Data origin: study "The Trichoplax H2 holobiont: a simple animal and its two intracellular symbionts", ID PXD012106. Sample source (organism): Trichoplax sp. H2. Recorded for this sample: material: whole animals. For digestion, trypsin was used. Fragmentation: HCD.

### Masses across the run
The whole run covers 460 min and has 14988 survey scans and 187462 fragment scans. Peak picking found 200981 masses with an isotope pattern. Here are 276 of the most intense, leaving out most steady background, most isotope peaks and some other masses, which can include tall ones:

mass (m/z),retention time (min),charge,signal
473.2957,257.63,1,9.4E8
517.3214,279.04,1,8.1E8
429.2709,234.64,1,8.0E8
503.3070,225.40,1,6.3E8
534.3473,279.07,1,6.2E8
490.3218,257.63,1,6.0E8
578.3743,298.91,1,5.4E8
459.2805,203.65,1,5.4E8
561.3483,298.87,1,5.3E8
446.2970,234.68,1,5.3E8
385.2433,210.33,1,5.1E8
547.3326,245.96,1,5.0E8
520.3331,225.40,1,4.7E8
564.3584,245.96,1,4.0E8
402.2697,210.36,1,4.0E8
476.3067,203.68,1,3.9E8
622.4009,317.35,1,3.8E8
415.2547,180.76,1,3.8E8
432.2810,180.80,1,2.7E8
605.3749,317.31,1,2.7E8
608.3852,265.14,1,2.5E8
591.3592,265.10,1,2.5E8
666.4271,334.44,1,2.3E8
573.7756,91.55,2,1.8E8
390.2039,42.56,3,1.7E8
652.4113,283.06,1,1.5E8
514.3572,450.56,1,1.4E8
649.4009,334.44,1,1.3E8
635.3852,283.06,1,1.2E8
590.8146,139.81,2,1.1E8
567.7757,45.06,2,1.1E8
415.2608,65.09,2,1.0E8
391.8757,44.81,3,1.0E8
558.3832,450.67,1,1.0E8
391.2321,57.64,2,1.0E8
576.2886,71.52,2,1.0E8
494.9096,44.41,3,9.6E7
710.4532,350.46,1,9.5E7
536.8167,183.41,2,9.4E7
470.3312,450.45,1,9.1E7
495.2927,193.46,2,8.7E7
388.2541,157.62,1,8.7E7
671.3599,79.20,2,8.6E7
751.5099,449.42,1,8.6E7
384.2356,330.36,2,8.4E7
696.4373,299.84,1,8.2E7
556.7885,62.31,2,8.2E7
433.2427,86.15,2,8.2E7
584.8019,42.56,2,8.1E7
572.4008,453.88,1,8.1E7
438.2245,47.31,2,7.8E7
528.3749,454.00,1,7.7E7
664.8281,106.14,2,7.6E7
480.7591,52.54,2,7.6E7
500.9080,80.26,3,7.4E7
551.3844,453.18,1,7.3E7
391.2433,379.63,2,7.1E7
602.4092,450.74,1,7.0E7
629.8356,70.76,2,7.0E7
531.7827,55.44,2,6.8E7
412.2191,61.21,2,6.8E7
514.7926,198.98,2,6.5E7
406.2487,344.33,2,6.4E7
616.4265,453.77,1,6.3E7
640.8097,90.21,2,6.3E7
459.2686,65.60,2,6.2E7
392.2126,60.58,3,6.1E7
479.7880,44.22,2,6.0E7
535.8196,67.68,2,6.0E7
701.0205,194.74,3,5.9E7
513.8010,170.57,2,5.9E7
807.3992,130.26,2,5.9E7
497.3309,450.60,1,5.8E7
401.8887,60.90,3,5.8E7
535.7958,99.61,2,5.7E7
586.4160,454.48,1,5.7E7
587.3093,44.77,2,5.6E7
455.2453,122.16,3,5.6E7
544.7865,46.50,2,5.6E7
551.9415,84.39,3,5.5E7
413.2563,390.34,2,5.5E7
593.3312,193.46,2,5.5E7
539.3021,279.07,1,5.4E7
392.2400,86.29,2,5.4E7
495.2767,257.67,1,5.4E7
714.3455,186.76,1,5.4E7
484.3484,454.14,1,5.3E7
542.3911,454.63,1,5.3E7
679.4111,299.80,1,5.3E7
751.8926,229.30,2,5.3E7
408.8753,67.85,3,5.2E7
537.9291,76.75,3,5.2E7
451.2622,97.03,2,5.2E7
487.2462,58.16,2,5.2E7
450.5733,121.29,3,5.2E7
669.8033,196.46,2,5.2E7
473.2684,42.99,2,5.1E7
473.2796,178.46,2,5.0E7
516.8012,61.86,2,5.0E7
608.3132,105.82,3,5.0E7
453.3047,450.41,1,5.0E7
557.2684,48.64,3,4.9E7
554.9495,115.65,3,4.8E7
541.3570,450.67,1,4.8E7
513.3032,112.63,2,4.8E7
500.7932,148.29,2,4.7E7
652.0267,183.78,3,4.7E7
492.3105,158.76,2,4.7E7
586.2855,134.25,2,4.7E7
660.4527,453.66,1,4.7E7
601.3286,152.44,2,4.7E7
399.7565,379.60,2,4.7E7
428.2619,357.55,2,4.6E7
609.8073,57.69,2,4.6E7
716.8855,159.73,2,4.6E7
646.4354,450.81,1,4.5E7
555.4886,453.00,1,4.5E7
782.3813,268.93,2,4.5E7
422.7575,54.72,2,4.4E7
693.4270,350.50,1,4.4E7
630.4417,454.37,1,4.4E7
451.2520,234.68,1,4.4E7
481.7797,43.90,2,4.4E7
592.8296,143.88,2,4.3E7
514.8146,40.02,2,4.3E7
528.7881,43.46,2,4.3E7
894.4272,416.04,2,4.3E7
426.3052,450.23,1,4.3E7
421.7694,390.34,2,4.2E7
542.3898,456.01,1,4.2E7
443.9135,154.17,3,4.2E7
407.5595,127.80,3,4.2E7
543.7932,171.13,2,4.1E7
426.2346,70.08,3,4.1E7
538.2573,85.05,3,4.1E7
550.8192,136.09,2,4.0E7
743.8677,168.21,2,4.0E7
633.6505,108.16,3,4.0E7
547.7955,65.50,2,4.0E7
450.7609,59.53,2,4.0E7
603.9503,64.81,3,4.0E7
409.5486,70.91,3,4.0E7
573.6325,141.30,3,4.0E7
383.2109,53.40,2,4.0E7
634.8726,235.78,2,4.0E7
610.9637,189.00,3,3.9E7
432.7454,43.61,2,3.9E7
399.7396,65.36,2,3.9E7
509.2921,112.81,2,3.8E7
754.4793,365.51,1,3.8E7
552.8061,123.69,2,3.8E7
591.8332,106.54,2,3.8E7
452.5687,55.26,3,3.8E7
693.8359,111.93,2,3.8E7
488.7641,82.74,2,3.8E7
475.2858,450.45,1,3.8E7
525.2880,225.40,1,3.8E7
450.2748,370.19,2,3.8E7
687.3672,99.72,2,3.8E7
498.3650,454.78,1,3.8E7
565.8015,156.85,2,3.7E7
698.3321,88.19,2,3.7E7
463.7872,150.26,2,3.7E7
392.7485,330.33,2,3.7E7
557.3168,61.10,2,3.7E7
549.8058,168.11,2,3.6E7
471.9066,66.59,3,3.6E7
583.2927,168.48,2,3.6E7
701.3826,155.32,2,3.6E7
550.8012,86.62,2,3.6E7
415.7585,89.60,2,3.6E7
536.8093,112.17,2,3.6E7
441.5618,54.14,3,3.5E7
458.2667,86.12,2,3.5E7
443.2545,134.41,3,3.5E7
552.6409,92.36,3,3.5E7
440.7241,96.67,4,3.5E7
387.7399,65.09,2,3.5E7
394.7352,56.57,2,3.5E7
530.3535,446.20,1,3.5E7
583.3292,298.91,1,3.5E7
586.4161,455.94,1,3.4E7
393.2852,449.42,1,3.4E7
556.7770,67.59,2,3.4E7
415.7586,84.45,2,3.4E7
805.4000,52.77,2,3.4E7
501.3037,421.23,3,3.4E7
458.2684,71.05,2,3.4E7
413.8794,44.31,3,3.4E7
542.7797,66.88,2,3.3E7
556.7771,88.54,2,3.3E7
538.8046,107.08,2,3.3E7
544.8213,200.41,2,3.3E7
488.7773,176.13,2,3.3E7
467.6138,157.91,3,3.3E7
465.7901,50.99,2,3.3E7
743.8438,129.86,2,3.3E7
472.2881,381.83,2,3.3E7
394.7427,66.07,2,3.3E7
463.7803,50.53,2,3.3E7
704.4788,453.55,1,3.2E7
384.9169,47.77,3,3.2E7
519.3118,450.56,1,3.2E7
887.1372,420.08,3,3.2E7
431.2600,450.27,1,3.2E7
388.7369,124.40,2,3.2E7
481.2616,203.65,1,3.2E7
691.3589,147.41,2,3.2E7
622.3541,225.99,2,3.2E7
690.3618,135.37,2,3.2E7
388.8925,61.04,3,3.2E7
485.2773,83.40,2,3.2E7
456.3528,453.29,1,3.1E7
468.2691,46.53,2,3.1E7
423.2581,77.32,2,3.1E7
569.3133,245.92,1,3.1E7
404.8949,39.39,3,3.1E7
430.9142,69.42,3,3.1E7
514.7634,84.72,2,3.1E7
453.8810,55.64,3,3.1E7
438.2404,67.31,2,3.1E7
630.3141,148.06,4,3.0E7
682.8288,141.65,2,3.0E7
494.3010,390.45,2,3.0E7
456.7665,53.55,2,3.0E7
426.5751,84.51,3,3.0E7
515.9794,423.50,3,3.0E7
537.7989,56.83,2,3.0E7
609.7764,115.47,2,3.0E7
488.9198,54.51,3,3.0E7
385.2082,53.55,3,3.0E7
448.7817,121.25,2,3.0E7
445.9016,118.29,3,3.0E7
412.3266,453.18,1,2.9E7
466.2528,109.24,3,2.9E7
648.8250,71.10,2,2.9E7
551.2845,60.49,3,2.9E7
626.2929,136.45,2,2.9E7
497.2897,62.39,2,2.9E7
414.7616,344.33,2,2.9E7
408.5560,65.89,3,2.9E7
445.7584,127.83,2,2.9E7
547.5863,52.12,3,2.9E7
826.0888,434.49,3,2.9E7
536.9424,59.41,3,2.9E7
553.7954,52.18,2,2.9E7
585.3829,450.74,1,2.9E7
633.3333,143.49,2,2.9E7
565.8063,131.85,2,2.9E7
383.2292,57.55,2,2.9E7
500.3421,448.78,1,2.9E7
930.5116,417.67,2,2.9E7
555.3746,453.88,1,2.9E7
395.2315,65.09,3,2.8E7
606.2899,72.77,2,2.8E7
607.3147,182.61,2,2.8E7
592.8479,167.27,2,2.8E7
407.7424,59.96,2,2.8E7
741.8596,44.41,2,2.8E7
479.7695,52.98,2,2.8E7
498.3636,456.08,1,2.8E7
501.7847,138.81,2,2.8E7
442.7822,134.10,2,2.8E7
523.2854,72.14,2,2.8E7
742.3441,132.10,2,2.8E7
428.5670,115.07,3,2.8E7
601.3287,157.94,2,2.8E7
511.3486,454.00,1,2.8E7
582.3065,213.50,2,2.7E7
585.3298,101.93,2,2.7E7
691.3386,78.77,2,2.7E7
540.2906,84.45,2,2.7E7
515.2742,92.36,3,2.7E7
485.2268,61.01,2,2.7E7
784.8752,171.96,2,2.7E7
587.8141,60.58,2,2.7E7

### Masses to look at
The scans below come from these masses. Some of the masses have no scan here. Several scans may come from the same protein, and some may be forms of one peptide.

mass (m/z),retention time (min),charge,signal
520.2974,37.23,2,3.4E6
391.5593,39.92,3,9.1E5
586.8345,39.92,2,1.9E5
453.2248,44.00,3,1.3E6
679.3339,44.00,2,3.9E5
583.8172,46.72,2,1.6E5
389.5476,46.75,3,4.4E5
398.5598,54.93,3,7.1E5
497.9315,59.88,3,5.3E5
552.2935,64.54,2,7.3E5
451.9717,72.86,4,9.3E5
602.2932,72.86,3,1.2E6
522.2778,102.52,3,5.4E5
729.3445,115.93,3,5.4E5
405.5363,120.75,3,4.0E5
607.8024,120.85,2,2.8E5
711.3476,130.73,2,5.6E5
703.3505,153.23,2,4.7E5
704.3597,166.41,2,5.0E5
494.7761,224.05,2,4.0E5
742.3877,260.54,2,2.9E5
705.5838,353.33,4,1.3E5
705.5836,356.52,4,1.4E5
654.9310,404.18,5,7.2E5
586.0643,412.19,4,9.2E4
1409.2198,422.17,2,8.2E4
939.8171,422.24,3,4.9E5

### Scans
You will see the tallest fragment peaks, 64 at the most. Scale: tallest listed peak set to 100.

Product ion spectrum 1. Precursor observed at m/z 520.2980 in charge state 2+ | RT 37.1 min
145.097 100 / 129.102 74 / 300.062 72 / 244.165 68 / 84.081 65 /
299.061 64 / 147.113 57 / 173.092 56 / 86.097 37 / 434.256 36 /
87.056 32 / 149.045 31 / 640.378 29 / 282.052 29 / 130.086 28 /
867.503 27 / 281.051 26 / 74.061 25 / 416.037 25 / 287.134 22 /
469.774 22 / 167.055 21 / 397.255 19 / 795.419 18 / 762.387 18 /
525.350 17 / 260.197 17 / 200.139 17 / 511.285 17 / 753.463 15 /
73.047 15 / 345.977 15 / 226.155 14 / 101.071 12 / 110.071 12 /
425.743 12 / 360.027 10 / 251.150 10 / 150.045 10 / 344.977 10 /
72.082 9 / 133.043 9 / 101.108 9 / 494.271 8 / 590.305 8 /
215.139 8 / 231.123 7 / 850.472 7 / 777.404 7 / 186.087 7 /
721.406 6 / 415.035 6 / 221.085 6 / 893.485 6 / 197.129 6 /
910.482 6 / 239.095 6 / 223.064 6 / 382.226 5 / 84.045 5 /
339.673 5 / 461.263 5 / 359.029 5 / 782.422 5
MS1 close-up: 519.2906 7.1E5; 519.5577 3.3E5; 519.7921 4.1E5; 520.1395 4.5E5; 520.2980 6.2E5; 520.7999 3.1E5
Potential peptides:
- TANIDKHIK - almost certain
Protein: Uncharacterized protein (TRIADDRAFT_61267, B3SAI1, Trichoplax adhaerens)
Interpreted peaks: a(1) 74.06; immonium K-17 84.08; immonium L/I 86.10; immonium N 87.06; immonium K 101.11; immonium H 110.07; y(1)-18 129.10; y(1)-17 130.09; a(2) 145.10; y(1) 147.11; b(2) 173.09; int(AN) 186.09; int(HI) 251.15; y(2) 260.20; b(3) 287.13; y(3) 397.26; y(7)-17^2 425.74; y(7)^2 434.26; y(8)-17^2 461.26; y(8)^2 469.77; int(IDKH) 494.27; y(4) 525.35; y(5) 640.38; y(6) 753.46; b(7)-18 762.39; y(7)-17 850.47; y(7) 867.50; b(8) 893.49

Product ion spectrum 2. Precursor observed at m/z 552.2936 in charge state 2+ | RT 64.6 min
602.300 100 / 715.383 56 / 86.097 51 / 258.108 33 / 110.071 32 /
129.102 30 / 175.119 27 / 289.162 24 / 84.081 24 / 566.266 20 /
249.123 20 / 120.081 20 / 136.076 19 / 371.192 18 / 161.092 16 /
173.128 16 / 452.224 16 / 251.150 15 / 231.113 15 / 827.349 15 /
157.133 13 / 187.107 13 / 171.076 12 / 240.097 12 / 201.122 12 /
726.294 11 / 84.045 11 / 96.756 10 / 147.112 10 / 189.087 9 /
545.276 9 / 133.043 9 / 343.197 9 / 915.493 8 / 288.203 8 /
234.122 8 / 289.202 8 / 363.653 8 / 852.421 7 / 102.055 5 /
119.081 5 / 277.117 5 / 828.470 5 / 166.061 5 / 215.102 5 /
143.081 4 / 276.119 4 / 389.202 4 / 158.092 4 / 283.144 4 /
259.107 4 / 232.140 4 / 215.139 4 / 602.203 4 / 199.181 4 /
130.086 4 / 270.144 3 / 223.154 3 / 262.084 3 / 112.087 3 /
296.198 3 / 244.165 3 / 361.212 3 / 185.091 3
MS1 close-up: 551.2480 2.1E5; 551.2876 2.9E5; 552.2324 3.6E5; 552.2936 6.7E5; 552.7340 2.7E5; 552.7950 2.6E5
Potential peptides:
- TSSLLGGNQAR - almost certain
Protein: Large ribosomal subunit protein uL10m (TRIADDRAFT_54455, B3RS31, Trichoplax adhaerens)
Interpreted peaks: immonium Q-17 84.05; immonium L/I 86.10; immonium R-17 112.09; y(1)-17 158.09; a(2) 161.09; b(2)-18 171.08; int(SL-28) 173.13; y(1) 175.12; b(2) 189.09; int(SL) 201.12; b(3)-18 258.11; b(3) 276.12; b(4)-18 371.19; b(4) 389.20; y(5) 545.28; y(6) 602.30; y(7) 715.38; y(8) 828.47; y(9) 915.49
Probable second peptide in the scan: EFTC[Carbamidomethyl]NYGGR (2+), giving y(2) 232.14; b(2) 277.12; y(3) 289.16; y(4) 452.22; y(5) 566.27; y(6) 726.29; y(7) 827.35

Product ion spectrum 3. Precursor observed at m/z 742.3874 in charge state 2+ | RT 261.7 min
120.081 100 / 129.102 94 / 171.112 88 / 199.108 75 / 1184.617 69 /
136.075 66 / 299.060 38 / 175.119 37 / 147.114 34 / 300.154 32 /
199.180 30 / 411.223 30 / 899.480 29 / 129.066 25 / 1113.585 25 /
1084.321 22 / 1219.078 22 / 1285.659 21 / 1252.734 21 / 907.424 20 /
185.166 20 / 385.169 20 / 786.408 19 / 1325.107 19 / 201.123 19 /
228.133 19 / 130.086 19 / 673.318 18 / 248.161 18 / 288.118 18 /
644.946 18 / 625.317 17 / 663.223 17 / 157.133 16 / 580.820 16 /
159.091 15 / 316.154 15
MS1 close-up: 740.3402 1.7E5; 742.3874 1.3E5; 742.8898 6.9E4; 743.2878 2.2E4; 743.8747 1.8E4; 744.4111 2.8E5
Potential peptides:
- TPTADVLIFDYTK - almost certain
Protein: Retinoblastoma-binding protein 4 (TRIADDRAFT_60968, B3S9N2, Trichoplax adhaerens)
Interpreted peaks: immonium F 120.08; y(1)-18 129.10; y(1)-17 130.09; immonium Y 136.08; y(1) 147.11; a(2) 171.11; b(2) 199.11; y(2) 248.16; int(TAD) 288.12; b(3) 300.15; int(PTAD) 385.17; y(3) 411.22; y(5) 673.32; y(6) 786.41; y(7) 899.48; y(9) 1113.59; y(10) 1184.62; y(11) 1285.66

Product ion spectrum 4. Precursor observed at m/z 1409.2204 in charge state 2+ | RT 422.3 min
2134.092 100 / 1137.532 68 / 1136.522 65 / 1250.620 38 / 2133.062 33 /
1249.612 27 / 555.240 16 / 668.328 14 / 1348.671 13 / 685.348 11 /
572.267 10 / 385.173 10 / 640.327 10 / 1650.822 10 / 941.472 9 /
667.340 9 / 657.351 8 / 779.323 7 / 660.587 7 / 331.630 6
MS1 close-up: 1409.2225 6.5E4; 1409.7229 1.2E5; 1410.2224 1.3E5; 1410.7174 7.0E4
Potential peptides:
- LSNAEGIPTADVTSLVLPLFSC[Carbamidomethyl]LEDR - about even
Protein: TOG domain-containing protein (TRIADDRAFT_51833, B3RL06, Trichoplax adhaerens), if the peptide is right
Interpreted peaks: b(6)-17 555.24; b(6) 572.27; a(7) 657.35; b(7)-18 667.34; b(7)-17 668.33; b(7) 685.35; y(6) 779.32; y(9) 1136.52; y(9) isotope 1137.53; y(10) 1249.61; y(10) isotope 1250.62; y(11) 1348.67; y(19) 2133.06

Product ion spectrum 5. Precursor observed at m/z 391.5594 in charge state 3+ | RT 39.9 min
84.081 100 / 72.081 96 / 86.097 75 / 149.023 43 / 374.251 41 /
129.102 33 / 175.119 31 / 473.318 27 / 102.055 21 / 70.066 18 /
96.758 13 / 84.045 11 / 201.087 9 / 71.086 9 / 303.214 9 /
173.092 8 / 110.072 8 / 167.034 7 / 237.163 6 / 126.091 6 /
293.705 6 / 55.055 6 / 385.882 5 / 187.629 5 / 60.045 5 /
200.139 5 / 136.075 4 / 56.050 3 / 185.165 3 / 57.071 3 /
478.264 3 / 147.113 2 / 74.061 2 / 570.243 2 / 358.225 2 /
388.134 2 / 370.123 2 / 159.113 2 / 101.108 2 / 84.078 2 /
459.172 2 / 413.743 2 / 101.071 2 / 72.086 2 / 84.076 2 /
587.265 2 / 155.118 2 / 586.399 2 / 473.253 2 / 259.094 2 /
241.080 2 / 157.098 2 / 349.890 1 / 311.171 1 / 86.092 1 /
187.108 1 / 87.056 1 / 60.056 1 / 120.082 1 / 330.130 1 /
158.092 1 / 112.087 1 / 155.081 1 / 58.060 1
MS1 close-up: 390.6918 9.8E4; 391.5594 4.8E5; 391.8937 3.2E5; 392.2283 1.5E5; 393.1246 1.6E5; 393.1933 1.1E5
Potential peptides:
- EQLSEIVAKR - almost certain
Protein: Nephrocystin-3 (TRIADDRAFT_54078, B3RR18, Trichoplax adhaerens)
Interpreted peaks: immonium S 60.05; immonium V 72.08; immonium E-18 84.05; immonium K-17 84.08; immonium L/I 86.10; immonium Q 101.07; immonium K 101.11; a(1) 102.06; immonium R-17 112.09; y(1)-17 158.09; y(1) 175.12; y(3)^2 187.63; int(AK) 200.14; y(4)^2 237.16; b(2)-17 241.08; y(5)^2 293.71; y(2) 303.21; y(6)^2 358.23; y(3) 374.25; precursor-17^3 385.88; y(4) 473.32; b(5)-17 570.24; y(5) 586.40; b(5) 587.27

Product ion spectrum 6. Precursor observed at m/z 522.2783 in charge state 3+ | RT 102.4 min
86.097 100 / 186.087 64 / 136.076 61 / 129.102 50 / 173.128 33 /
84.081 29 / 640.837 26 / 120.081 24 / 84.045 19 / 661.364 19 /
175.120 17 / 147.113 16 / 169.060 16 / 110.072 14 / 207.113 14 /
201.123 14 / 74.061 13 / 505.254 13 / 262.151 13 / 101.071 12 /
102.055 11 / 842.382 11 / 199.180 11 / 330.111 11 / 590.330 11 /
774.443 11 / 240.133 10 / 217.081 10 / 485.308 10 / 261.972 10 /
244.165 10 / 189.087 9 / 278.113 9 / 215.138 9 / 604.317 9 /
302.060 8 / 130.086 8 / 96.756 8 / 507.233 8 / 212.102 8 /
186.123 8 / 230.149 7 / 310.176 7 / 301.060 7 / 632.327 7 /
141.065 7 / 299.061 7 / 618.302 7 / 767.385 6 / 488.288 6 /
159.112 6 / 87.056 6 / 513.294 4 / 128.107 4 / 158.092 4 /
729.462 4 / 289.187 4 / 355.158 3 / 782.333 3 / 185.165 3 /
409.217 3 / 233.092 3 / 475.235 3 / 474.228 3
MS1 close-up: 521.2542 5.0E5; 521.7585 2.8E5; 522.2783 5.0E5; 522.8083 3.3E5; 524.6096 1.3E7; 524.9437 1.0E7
Potential peptides:
- ANVPNTGHLAGALSSR - highly likely
Protein: Uncharacterized protein (TRIADDRAFT_61075, B3S9Z0, Trichoplax adhaerens)
Interpreted peaks: immonium T 74.06; immonium L/I 86.10; immonium N 87.06; immonium H 110.07; a(2) 158.09; b(2)-17 169.06; y(1) 175.12; b(2) 186.09; y(2) 262.15; int(TGHL) 409.22; int(PNTGH) 507.23; y(6) 590.33; y(13)-17^2 632.33; y(13)^2 640.84; y(7) 661.36; y(8) 774.44

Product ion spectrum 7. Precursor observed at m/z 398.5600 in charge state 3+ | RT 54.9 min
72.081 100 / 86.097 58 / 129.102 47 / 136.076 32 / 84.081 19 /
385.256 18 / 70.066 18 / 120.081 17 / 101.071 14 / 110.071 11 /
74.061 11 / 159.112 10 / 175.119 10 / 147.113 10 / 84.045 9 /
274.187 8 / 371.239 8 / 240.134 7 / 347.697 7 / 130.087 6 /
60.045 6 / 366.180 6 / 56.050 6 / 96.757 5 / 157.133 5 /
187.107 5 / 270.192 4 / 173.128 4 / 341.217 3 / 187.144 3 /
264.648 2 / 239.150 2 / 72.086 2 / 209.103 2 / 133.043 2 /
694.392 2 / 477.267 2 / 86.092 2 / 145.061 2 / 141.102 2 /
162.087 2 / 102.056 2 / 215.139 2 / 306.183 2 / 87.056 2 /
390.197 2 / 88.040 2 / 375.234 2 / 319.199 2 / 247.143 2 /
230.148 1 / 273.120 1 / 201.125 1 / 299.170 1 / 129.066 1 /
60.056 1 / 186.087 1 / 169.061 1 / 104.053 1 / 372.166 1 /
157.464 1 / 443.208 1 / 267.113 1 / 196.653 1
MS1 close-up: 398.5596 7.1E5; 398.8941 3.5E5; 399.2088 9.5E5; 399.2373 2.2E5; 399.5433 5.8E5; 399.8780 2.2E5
Potential peptides: no reliable match

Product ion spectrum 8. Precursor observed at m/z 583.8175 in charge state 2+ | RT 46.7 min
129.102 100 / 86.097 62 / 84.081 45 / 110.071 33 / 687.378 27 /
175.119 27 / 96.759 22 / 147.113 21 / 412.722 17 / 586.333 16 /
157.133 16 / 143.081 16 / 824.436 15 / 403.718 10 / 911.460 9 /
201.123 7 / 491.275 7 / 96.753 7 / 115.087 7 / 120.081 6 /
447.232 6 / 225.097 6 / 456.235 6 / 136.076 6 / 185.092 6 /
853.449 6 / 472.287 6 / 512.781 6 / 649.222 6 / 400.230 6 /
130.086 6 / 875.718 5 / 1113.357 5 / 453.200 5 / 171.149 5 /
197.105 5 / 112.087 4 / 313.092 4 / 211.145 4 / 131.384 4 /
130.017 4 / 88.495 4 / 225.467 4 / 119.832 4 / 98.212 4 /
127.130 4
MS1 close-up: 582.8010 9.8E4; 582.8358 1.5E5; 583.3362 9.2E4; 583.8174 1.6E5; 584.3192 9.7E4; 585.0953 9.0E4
Potential peptides:
- AALSHTNPTVR - almost certain
Protein: TOG domain-containing protein (TRIADDRAFT_51833, B3RL06, Trichoplax adhaerens)
Interpreted peaks: immonium L/I 86.10; immonium H 110.07; immonium R-17 112.09; a(2) 115.09; b(2) 143.08; y(1) 175.12; int(LS) 201.12; int(SH) 225.10; y(7)-18^2 403.72; y(7)^2 412.72; b(9)^2 447.23; y(8)^2 456.24; y(4) 472.29; y(9)^2 512.78; y(5) 586.33; y(6) 687.38; y(7) 824.44; y(8) 911.46

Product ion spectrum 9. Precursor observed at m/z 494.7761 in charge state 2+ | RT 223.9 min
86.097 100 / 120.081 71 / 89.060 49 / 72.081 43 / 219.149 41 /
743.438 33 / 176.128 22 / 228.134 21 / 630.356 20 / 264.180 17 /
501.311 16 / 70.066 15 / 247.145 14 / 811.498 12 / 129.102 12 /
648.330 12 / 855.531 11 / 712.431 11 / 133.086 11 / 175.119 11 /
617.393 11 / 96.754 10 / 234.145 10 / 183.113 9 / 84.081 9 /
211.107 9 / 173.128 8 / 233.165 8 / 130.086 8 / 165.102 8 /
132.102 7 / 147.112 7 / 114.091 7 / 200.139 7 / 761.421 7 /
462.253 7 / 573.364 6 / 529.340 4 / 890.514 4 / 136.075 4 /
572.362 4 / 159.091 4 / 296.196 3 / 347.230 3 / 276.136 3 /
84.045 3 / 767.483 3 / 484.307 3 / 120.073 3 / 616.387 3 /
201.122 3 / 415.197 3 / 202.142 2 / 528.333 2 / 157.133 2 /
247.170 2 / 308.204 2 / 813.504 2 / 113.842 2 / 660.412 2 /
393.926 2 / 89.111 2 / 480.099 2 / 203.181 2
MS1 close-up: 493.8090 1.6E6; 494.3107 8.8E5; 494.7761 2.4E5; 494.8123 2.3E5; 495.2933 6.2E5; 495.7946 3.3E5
Potential peptides:
- LNIWDLSK - almost certain
Protein: Retinoblastoma-binding protein 4 (TRIADDRAFT_60968, B3S9N2, Trichoplax adhaerens)
Interpreted peaks: immonium K-17 84.08; immonium L/I 86.10; y(1)-18 129.10; y(1)-17 130.09; y(1) 147.11; immonium W 159.09; a(2) 200.14; b(2)-17 211.11; b(2) 228.13; y(2) 234.15; y(3) 347.23; int(IWD) 415.20; y(4) 462.25; y(5) 648.33; y(6) 761.42
Probable second peptide in the scan: VFLENVIR (2+), giving y(1) 175.12; b(2) 247.15; y(4) 501.31; y(5) 630.36; y(6) 743.44; y(7) 890.51

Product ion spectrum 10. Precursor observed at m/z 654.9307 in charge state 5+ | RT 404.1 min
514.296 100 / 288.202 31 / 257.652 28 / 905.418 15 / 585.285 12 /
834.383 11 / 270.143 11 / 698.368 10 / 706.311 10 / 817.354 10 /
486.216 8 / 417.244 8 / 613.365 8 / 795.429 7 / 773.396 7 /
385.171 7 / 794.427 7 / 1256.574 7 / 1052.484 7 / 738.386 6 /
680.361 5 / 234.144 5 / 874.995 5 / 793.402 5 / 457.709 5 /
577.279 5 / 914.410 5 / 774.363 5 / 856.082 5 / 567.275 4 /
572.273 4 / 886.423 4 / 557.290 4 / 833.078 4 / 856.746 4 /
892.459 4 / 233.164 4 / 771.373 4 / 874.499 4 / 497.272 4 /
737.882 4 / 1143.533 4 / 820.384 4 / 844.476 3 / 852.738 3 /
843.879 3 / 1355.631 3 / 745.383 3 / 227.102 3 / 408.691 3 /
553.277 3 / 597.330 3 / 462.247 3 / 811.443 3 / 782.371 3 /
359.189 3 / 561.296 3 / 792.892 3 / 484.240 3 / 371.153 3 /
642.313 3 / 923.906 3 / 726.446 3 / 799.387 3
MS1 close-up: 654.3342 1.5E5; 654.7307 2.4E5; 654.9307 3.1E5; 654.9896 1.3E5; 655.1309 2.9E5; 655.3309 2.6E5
Potential peptides:
- TPTADVLIFDYTKHPSKPDPSGEC[Carbamidomethyl]VPEIR as its M+1 isotope - highly likely
Protein: Retinoblastoma-binding protein 4 (TRIADDRAFT_60968, B3S9N2, Trichoplax adhaerens)
Interpreted peaks: int(PE) 227.10; y(4)^2 257.65; int(PTA) 270.14; y(2) 288.20; int(PSGE) 371.15; int(PTAD) 385.17; y(3) 417.24; int(PTADV) 484.24; b(5) 486.22; y(4)-17 497.27; y(4) 514.30; a(6) 557.29; b(6)-18 567.28; y(10)^2 572.27; b(6) 585.29; y(5) 613.37; b(7)-18 680.36; b(7) 698.37; y(20)^3 771.37; y(6) 773.40; b(14)-18^2 792.89; b(14)-17^2 793.40; b(8) 811.44; y(21)^3 820.38; b(23)^3 833.08; b(24)^3 886.42; y(10) 1143.53; y(12) 1355.63

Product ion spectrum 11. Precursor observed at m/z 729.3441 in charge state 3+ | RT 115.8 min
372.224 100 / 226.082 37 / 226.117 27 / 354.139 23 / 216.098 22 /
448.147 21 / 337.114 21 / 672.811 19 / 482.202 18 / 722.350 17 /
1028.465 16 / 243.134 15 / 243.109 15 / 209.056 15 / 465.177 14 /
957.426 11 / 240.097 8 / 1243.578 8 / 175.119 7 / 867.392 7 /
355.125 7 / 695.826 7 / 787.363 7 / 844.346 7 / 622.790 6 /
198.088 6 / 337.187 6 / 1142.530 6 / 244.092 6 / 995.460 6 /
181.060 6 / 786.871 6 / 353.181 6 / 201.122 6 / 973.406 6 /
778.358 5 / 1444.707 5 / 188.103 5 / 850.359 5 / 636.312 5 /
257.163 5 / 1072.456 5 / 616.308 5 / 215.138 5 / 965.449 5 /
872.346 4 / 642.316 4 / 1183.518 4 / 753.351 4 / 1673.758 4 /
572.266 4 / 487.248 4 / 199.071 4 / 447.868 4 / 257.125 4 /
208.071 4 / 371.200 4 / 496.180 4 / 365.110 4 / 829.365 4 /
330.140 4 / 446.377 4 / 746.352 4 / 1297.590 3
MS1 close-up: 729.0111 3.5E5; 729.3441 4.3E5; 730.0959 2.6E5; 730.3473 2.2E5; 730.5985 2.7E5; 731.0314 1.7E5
Potential peptides:
- ENQQLEVTTFQNHEDPQK as its M+1 isotope - almost certain
Protein: Uncharacterized protein (TRIADDRAFT_61075, B3S9Z0, Trichoplax adhaerens)
Interpreted peaks: int(VT) 201.12; int(LE-28) 215.14; a(2) 216.10; b(2)-18 226.08; int(PQ) 226.12; int(NQ) 243.11; int(LE) 243.13; b(2) 244.09; int(QQ) 257.13; y(2)-18 257.16; b(3)-18 354.14; b(3)-17 355.13; y(3) 372.22; b(4)-18 482.20; y(4) 487.25; int(NHED) 496.18; y(11)^2 672.81; y(12)^2 722.35; y(6) 753.35; y(13)-17^2 778.36; y(13)^2 786.87; y(7)-17 850.36; y(7) 867.39; y(8) 995.46; y(9) 1142.53; y(10) 1243.58

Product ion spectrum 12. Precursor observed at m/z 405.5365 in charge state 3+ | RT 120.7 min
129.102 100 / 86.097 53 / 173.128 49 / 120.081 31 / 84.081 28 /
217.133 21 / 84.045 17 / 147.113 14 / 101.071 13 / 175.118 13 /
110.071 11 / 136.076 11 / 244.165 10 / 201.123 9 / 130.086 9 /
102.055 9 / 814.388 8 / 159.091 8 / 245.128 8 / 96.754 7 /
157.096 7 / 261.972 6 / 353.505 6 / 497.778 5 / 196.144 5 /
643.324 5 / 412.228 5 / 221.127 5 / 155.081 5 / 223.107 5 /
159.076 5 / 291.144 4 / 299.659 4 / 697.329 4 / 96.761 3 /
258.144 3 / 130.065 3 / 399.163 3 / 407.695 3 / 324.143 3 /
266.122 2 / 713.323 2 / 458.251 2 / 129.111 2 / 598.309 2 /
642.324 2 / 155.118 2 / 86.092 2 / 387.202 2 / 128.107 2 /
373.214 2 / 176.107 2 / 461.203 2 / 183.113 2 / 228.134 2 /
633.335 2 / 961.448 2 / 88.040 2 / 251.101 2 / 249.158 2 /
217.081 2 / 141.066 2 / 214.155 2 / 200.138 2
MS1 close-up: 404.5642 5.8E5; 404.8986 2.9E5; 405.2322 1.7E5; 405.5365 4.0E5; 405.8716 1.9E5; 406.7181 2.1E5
Potential peptides:
- GVPFTDWHQK - almost certain
Protein: Uncharacterized protein (TRIADDRAFT_61075, B3S9Z0, Trichoplax adhaerens)
Interpreted peaks: immonium Q-17 84.05; immonium K-17 84.08; immonium D 88.04; immonium Q 101.07; immonium H 110.07; immonium F 120.08; a(2) 129.10; y(1)-17 130.09; y(1) 147.11; b(2) 157.10; immonium W 159.09; y(2)-17 258.14; y(4)-17^2 291.14; y(4)^2 299.66; y(8)^3 353.51; y(6)^2 407.70; y(3) 412.23; int(PFTD) 461.20; y(4) 598.31; y(5) 713.32; y(6) 814.39; y(7) 961.45

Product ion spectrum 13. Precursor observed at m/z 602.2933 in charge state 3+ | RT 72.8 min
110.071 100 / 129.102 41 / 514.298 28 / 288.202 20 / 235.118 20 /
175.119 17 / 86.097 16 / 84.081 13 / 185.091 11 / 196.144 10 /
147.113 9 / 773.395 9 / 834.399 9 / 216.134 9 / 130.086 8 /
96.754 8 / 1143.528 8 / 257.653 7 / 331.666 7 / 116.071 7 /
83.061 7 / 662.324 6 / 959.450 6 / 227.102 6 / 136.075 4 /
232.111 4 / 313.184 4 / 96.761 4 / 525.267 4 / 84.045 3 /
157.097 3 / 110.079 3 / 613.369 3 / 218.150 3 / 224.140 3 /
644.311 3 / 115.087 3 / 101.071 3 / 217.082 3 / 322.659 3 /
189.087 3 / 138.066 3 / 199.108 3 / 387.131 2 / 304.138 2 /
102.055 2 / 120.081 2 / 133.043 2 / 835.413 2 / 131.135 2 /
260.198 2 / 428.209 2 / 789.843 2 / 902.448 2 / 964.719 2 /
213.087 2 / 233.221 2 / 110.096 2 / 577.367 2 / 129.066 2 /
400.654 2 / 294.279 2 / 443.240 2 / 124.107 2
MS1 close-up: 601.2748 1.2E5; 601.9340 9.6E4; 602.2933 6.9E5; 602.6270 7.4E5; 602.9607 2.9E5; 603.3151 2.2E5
Potential peptides:
- HPSKPDPSGEC[Carbamidomethyl]VPEIR - almost certain
Protein: Retinoblastoma-binding protein 4 (TRIADDRAFT_60968, B3S9N2, Trichoplax adhaerens)
Interpreted peaks: immonium E-18 84.05; immonium K-17 84.08; immonium L/I 86.10; immonium E 102.06; immonium H 110.07; immonium C(cam) 133.04; int(PS-28) 157.10; y(1) 175.12; int(PS) 185.09; int(PE-28) 199.11; int(PD) 213.09; int(SK) 216.13; int(PE) 227.10; b(2) 235.12; y(4)^2 257.65; y(2) 288.20; b(3)-18 304.14; int(PSK) 313.18; b(6)-18^2 322.66; b(6)^2 331.67; int(SKPD) 428.21; y(4) 514.30; int(PSKPD) 525.27; y(5) 613.37; b(6)-18 644.31; b(6) 662.32; y(6) 773.40; y(15)^2 834.40; y(7) 902.45; y(8) 959.45; y(10) 1143.53

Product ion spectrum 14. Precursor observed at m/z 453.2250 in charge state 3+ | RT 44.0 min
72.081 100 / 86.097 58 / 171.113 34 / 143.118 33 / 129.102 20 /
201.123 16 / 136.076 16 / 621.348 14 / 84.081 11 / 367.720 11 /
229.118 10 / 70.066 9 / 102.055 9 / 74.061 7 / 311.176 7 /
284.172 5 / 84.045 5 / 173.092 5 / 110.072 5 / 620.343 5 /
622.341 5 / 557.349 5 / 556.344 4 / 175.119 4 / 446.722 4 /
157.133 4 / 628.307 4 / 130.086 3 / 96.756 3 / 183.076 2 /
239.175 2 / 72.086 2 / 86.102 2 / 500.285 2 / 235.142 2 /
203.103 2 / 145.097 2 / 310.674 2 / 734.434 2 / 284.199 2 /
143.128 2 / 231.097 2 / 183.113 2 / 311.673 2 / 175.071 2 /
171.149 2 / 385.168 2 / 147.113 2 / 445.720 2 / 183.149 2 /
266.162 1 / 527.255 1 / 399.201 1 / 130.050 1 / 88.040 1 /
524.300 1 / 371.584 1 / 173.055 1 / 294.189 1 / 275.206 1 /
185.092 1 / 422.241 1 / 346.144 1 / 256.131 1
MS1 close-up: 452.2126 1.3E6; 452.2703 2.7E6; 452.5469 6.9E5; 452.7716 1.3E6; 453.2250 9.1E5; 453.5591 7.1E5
Potential peptides:
- VEATTEVTQDHK - almost certain
Protein: Uncharacterized protein (TRIADDRAFT_61075, B3S9Z0, Trichoplax adhaerens)
Interpreted peaks: immonium V 72.08; y(1)^2 74.06; immonium E-18 84.05; immonium K-17 84.08; immonium D 88.04; immonium E 102.06; immonium H 110.07; y(1)-18 129.10; y(1)-17 130.09; y(1) 147.11; a(2) 201.12; b(2) 229.12; y(2)-18 266.16; y(2) 284.17; y(3) 399.20; y(4) 527.26; y(5) 628.31

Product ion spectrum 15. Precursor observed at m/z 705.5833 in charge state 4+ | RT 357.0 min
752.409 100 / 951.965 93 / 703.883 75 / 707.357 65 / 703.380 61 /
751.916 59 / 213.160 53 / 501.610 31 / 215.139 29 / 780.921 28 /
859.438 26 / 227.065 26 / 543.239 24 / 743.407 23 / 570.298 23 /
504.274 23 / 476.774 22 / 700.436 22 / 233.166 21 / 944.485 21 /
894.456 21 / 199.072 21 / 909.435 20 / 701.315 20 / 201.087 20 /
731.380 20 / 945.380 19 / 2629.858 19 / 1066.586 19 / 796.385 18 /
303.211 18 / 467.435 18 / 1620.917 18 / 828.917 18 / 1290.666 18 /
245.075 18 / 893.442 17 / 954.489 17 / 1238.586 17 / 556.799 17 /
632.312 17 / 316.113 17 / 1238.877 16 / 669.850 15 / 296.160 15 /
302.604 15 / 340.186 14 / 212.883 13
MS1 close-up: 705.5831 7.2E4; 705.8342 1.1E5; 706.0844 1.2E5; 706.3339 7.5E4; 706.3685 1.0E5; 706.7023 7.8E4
Potential peptides:
- IGDEQSAEDAEDGPPELLFVHGGHTAK - highly likely
Protein: Retinoblastoma-binding protein 4 (TRIADDRAFT_60968, B3S9N2, Trichoplax adhaerens)
Interpreted peaks: int(AED) 316.11; int(PEL) 340.19; y(14)^3 501.61; b(5) 543.24; y(6) 570.30; b(7) 701.32; y(13)^2 703.38; y(13)^2 isotope 703.88; y(7) 707.36; y(14)-17^2 743.41; y(14)^2 751.92; y(16)-18^2 828.92; y(17)-18^2 893.44; b(9) 945.38; y(10) 1066.59

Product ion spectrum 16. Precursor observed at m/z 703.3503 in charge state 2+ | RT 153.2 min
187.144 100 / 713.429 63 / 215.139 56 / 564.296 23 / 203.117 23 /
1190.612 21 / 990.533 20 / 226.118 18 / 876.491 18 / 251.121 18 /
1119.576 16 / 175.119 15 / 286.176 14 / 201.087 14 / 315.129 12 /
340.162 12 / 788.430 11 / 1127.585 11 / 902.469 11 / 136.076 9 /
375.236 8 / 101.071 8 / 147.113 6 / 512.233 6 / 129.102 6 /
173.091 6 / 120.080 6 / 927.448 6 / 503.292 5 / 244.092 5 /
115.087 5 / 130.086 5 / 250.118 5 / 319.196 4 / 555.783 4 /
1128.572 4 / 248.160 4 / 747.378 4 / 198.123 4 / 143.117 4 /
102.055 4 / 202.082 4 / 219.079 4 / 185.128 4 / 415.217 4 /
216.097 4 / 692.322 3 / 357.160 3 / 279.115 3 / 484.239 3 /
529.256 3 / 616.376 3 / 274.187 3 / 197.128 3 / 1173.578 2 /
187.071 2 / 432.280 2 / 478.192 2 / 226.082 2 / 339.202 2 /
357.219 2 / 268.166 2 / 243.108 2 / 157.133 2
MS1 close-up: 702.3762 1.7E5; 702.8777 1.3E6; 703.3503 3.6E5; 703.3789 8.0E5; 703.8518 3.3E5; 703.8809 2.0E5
Potential peptides:
- FMPQNPC[Carbamidomethyl]VIATK - almost certain
Protein: Retinoblastoma-binding protein 4 (TRIADDRAFT_60968, B3S9N2, Trichoplax adhaerens)
Interpreted peaks: immonium Q 101.07; immonium F 120.08; y(1)-18 129.10; y(1)-17 130.09; y(1) 147.11; y(2) 248.16; a(2) 251.12; b(2) 279.12; y(3) 319.20; y(4) 432.28; y(10)-17^2 555.78; y(10)^2 564.30; y(7) 788.43; y(8) 902.47; y(10) 1127.59
Probable second peptide in the scan: TLAENYPLQTVR (2+), giving y(1) 175.12; b(2) 215.14; y(2) 274.19; b(3) 286.18; y(3) 375.24; b(4) 415.22; y(4) 503.29; b(5) 529.26; y(5) 616.38; b(6) 692.32; y(6) 713.43; y(7) 876.49; y(8) 990.53; y(9) 1119.58; y(10) 1190.61

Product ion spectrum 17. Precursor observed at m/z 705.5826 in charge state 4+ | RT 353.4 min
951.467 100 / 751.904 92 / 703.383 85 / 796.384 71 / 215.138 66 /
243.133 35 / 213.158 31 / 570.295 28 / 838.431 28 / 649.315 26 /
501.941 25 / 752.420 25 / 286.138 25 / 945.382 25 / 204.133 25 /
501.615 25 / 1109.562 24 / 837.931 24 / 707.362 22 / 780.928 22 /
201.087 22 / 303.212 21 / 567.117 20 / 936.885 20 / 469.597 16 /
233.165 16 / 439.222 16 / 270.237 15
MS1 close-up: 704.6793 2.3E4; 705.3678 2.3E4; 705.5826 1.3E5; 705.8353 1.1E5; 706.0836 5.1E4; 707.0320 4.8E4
The same precursor as scan 15, but 4 min earlier. Shared peaks include scan 15's b(9), y(6), y(7), y(13)^2, y(14)^2 and y(14)^3.
Potential peptides:
- IGDEQSAEDAEDGPPELLFVHGGHTAK - highly likely
Protein: Retinoblastoma-binding protein 4 (TRIADDRAFT_60968, B3S9N2, Trichoplax adhaerens)
Interpreted peaks: b(3) 286.14; y(4)-17 439.22; y(14)^3 501.62; y(6) 570.30; y(13)^2 703.38; y(7) 707.36; y(14)^2 751.90; y(16)^2 837.93; y(16)^2 isotope 838.43; b(9) 945.38

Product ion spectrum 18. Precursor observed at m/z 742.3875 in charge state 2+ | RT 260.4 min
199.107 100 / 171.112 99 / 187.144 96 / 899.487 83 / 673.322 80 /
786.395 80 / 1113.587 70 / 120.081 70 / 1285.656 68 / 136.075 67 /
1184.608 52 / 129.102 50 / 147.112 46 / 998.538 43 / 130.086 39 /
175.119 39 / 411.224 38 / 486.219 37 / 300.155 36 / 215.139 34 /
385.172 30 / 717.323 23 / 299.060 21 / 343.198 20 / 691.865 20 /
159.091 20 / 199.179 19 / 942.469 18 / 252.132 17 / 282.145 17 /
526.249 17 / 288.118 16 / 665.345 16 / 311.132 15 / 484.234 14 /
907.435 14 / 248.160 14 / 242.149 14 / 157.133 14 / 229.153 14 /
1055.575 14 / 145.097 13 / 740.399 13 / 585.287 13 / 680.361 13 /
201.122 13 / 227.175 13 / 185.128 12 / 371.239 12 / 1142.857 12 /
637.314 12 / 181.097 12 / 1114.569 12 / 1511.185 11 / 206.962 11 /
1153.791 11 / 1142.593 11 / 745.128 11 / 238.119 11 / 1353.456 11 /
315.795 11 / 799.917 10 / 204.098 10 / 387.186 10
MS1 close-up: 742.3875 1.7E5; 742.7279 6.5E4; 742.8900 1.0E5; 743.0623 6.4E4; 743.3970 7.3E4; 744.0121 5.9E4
Same precursor as scan 3. Shared peaks include scan 3's y(2), y(3), y(5), y(6), y(7), y(9), y(10) and y(11).
Potential peptides:
- TPTADVLIFDYTK - almost certain
Protein: Retinoblastoma-binding protein 4 (TRIADDRAFT_60968, B3S9N2, Trichoplax adhaerens)
Interpreted peaks: immonium F 120.08; y(1)-18 129.10; y(1)-17 130.09; immonium Y 136.08; y(1) 147.11; a(2) 171.11; b(2)-18 181.10; b(2) 199.11; int(LI-28) 199.18; int(LI) 227.18; y(2) 248.16; b(3)-18 282.15; int(TAD) 288.12; b(3) 300.16; int(PTAD) 385.17; int(TADV) 387.19; y(3) 411.22; b(5) 486.22; y(4) 526.25; b(6) 585.29; y(5) 673.32; b(7)-18 680.36; y(12)^2 691.87; y(6) 786.40; y(7) 899.49; y(9) 1113.59; y(10) 1184.61; y(11) 1285.66

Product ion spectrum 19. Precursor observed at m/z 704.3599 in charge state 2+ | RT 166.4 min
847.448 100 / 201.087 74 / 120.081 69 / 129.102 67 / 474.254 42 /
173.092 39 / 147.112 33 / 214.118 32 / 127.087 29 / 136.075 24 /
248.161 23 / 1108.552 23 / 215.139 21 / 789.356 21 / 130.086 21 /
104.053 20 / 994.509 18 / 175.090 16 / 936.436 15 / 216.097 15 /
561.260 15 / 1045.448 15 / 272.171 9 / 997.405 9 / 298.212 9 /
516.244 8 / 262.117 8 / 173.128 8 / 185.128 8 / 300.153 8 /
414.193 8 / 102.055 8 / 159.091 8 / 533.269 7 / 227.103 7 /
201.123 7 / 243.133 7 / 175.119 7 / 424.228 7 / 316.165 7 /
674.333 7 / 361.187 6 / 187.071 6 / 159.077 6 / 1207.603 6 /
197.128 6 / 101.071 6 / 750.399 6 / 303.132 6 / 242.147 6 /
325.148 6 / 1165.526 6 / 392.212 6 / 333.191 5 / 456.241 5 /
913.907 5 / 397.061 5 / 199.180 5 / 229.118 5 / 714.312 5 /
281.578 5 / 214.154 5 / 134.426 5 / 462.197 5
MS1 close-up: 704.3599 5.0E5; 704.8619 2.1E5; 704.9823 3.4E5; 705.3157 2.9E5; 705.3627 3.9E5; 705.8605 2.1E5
Potential peptides:
- AEVNFPSASLTGSK - almost certain
Protein: TOG domain-containing protein (TRIADDRAFT_51833, B3RL06, Trichoplax adhaerens)
Interpreted peaks: immonium E 102.06; immonium F 120.08; y(1)-18 129.10; y(1)-17 130.09; y(1) 147.11; int(SA) 159.08; a(2) 173.09; int(SL-28) 173.13; int(LT-18) 197.13; b(2) 201.09; int(SL) 201.12; int(VN) 214.12; int(LT) 215.14; int(EV) 229.12; int(NF) 262.12; b(3) 300.15; int(VNF) 361.19; y(4) 392.21; b(4) 414.19; y(9)^2 424.23; int(PSASL) 456.24; a(5) 533.27; b(5) 561.26; y(8) 750.40; y(9) 847.45; y(10) 994.51; y(11) 1108.55; y(12) 1207.60

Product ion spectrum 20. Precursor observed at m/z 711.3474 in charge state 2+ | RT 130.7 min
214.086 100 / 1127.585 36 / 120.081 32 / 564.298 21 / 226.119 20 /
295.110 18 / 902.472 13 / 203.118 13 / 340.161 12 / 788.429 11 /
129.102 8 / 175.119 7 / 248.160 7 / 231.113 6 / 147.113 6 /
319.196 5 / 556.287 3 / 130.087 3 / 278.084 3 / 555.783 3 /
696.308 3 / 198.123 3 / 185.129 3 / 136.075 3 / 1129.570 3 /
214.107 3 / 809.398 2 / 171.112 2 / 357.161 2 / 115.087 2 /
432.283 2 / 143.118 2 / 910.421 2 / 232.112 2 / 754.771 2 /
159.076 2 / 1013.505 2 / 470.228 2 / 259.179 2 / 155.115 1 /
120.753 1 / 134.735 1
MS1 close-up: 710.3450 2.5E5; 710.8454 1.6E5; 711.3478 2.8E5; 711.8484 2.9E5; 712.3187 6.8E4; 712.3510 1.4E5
Relative to scan 16, this peptide measures about 15.99 Da heavier. Recurring here: that scan's y(1), y(2), y(3), y(4), y(7), y(8), y(10) and y(10)^2. Moved by the same mass: that scan's b(2) to 295.11.
Potential peptides:
- FM[Oxidation]PQNPC[Carbamidomethyl]VIATK - almost certain
Protein: Retinoblastoma-binding protein 4 (TRIADDRAFT_60968, B3S9N2, Trichoplax adhaerens)
Interpreted peaks: immonium F 120.08; y(1)-18 129.10; y(1)-17 130.09; y(1) 147.11; int(IA) 185.13; int(PQ-28) 198.12; int(PQ) 226.12; b(2)-64 231.11; y(2) 248.16; b(2) 295.11; y(3) 319.20; int(PQN) 340.16; y(4) 432.28; y(10)-17^2 555.78; y(10)-17^2 isotope 556.29; y(10)^2 564.30; int(PQNPC[Carbamidomethyl]V) 696.31; y(7) 788.43; y(8) 902.47; y(9)-17 1013.51; y(10) 1127.59

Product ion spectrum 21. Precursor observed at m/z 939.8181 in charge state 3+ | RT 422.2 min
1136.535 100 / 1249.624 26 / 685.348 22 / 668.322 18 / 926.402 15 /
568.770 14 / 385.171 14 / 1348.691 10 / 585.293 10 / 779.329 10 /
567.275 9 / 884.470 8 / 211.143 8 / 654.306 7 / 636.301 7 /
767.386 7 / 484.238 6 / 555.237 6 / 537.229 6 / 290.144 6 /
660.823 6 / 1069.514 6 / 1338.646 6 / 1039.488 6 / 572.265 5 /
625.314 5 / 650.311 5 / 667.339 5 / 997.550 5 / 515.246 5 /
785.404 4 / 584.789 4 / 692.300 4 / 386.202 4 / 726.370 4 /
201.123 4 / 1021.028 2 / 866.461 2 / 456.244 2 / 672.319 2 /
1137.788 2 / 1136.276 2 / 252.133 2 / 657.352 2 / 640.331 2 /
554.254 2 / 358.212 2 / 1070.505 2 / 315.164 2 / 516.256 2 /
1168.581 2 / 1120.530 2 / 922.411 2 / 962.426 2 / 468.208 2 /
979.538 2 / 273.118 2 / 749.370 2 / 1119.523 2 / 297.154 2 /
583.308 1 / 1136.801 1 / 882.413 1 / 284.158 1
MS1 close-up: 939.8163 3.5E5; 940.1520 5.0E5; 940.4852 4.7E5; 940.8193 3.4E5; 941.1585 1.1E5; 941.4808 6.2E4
Potential peptides:
- LSNAEGIPTADVTSLVLPLFSC[Carbamidomethyl]LEDR - almost certain
Protein: TOG domain-containing protein (TRIADDRAFT_51833, B3RL06, Trichoplax adhaerens)
Interpreted peaks: b(2) 201.12; int(IP) 211.14; y(2)-17 273.12; y(2) 290.14; b(3)-18 297.15; b(3) 315.16; int(PLF) 358.21; int(PTAD) 385.17; b(4) 386.20; int(PTADV) 484.24; b(5) 515.25; b(6)-18 554.25; b(6)-17 555.24; y(9)^2 568.77; b(6) 572.27; y(10)^2 625.31; a(7) 657.35; b(7)-18 667.34; b(7)-17 668.32; b(7) 685.35; y(5) 692.30; y(6) 779.33; y(7) 926.40; y(8) 1039.49; b(11) 1069.51; y(9) 1136.54; b(12) 1168.58; y(10) 1249.62; b(14)-18 1338.65; y(11) 1348.69

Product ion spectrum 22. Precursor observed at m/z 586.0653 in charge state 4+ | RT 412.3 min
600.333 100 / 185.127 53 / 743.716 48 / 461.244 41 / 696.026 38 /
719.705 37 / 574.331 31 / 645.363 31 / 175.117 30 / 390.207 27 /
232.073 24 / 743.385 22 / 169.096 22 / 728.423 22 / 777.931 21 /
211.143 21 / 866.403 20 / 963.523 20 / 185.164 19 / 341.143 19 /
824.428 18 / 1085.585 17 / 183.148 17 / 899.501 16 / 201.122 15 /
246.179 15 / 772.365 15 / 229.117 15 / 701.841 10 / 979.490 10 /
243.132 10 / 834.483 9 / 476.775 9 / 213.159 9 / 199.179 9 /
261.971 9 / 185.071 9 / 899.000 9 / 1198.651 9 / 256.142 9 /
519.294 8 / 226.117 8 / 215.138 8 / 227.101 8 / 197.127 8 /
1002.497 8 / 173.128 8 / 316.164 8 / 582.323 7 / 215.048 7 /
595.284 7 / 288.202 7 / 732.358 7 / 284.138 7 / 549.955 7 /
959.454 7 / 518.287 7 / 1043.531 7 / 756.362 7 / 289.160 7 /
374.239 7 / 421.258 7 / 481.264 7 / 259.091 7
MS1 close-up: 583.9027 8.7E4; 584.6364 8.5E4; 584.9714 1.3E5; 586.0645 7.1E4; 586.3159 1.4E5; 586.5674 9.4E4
Potential peptides:
- IAAC[Carbamidomethyl]EELDKLIDEIKPENLK - almost certain
Protein: TOG domain-containing protein (TRIADDRAFT_51833, B3RL06, Trichoplax adhaerens)
Interpreted peaks: b(2) 185.13; int(PEN) 341.14; y(3) 374.24; y(7)^2 421.26; y(8)-18^2 476.78; y(5)-18 582.32; y(5) 600.33; y(17)^3 696.03; y(18)^3 719.71; y(6) 728.42; y(19)^3 743.39; y(19)^3 isotope 743.72; y(13)^2 777.93; y(14)^2 834.48; y(15)^2 899.00; y(15)^2 isotope 899.50; y(16)^2 963.52; y(17)^2 1043.53; y(9) 1085.59; y(10) 1198.65

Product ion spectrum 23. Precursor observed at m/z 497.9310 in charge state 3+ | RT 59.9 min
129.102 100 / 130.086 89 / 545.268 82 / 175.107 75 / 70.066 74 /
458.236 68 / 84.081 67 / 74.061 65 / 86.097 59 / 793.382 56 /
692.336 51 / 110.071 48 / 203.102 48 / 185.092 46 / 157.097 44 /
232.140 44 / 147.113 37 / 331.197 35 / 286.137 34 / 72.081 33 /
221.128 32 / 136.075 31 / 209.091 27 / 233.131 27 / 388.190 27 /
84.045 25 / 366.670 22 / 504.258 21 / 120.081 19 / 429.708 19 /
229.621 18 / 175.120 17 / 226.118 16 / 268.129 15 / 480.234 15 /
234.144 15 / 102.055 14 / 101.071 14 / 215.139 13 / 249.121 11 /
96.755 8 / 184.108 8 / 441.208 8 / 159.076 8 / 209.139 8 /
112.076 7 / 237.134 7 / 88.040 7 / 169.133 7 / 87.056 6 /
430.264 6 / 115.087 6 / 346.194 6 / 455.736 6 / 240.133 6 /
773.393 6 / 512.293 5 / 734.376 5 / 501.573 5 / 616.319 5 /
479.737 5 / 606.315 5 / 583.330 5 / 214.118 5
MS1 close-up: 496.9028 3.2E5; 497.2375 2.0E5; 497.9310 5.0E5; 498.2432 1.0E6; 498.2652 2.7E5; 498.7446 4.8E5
Potential peptides:
- NKLEPHEVDVPSK - almost certain
Protein: Uncharacterized protein (TRIADDRAFT_61075, B3S9Z0, Trichoplax adhaerens)
Interpreted peaks: immonium P 70.07; immonium V 72.08; y(1)^2 74.06; immonium E-18 84.05; immonium K-17 84.08; immonium L/I 86.10; a(1) 87.06; immonium D 88.04; immonium E 102.06; immonium H 110.07; y(1)-18 129.10; y(1)-17 130.09; y(1) 147.11; y(3)-18^2 157.10; b(2)-17 226.12; y(2) 234.14; y(3) 331.20; y(4) 430.26; y(8)^2 455.74; y(9)^2 504.26; y(11)-18^2 616.32; y(7) 773.39
Probable second peptide in the scan: TTTFSPEGR (2+), giving y(1) 175.12; b(2) 203.10; y(2) 232.14; y(4) 458.24; y(5) 545.27; y(6) 692.34; y(7) 793.38

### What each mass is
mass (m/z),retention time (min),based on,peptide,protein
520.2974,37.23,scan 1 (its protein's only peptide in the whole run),TANIDKHIK,Uncharacterized protein (B3SAI1) (rests on one peptide)
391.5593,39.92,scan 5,EQLSEIVAKR,Nephrocystin-3 (B3RR18)
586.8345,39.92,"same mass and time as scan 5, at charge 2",EQLSEIVAKR,Nephrocystin-3 (B3RR18)
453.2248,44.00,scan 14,VEATTEVTQDHK,Uncharacterized protein (B3S9Z0)
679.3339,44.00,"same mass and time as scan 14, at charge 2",VEATTEVTQDHK,Uncharacterized protein (B3S9Z0)
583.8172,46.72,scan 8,AALSHTNPTVR,TOG domain-containing protein (B3RL06)
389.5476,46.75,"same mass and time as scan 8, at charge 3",AALSHTNPTVR,TOG domain-containing protein (B3RL06)
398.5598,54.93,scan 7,unknown,-
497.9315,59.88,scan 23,NKLEPHEVDVPSK,Uncharacterized protein (B3S9Z0)
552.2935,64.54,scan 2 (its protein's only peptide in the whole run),TSSLLGGNQAR,Large ribosomal subunit protein uL10m (B3RS31) (rests on one peptide)
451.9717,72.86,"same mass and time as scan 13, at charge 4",HPSKPDPSGEC[Carbamidomethyl]VPEIR,Retinoblastoma-binding protein 4 (B3S9N2)
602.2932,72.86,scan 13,HPSKPDPSGEC[Carbamidomethyl]VPEIR,Retinoblastoma-binding protein 4 (B3S9N2)
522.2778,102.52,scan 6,ANVPNTGHLAGALSSR,Uncharacterized protein (B3S9Z0)
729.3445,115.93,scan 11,ENQQLEVTTFQNHEDPQK as its M+1 isotope,Uncharacterized protein (B3S9Z0)
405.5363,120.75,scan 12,GVPFTDWHQK,Uncharacterized protein (B3S9Z0)
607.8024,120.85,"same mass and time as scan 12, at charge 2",GVPFTDWHQK,Uncharacterized protein (B3S9Z0)
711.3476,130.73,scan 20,FM[Oxidation]PQNPC[Carbamidomethyl]VIATK,Retinoblastoma-binding protein 4 (B3S9N2)
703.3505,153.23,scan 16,FMPQNPC[Carbamidomethyl]VIATK,Retinoblastoma-binding protein 4 (B3S9N2)
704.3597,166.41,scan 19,AEVNFPSASLTGSK,TOG domain-containing protein (B3RL06)
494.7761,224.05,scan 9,LNIWDLSK,Retinoblastoma-binding protein 4 (B3S9N2)
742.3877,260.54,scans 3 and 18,TPTADVLIFDYTK,Retinoblastoma-binding protein 4 (B3S9N2)
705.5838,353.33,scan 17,IGDEQSAEDAEDGPPELLFVHGGHTAK,Retinoblastoma-binding protein 4 (B3S9N2)
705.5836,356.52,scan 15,IGDEQSAEDAEDGPPELLFVHGGHTAK,Retinoblastoma-binding protein 4 (B3S9N2)
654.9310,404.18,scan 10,TPTADVLIFDYTKHPSKPDPSGEC[Carbamidomethyl]VPEIR as its M+1 isotope,Retinoblastoma-binding protein 4 (B3S9N2)
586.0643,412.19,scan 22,IAAC[Carbamidomethyl]EELDKLIDEIKPENLK,TOG domain-containing protein (B3RL06)
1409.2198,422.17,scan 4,LSNAEGIPTADVTSLVLPLFSC[Carbamidomethyl]LEDR (uncertain),"TOG domain-containing protein (B3RL06), if the peptide is right"
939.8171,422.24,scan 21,LSNAEGIPTADVTSLVLPLFSC[Carbamidomethyl]LEDR,TOG domain-containing protein (B3RL06)

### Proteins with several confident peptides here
- Scans 3, 9, 10, 13, 15, 16, 17, 18 and 20: 6 peptides of Retinoblastoma-binding protein 4 (TRIADDRAFT_60968, B3S9N2, Trichoplax adhaerens). These scans cover residues 134-174 and 344-378 of its 428 residues.
- Scans 6, 11, 12, 14 and 23: 5 peptides of Uncharacterized protein (TRIADDRAFT_61075, B3S9Z0, Trichoplax adhaerens). These scans cover residues 61-76, 145-156, 433-442, 449-461 and 534-551 of its 577 residues.
- Scans 8, 19, 21 and 22: 4 peptides of TOG domain-containing protein (TRIADDRAFT_51833, B3RL06, Trichoplax adhaerens). These scans cover residues 500-513, 578-597, 727-737 and 981-1006 of its 1970 residues. Scan 4 may belong here too.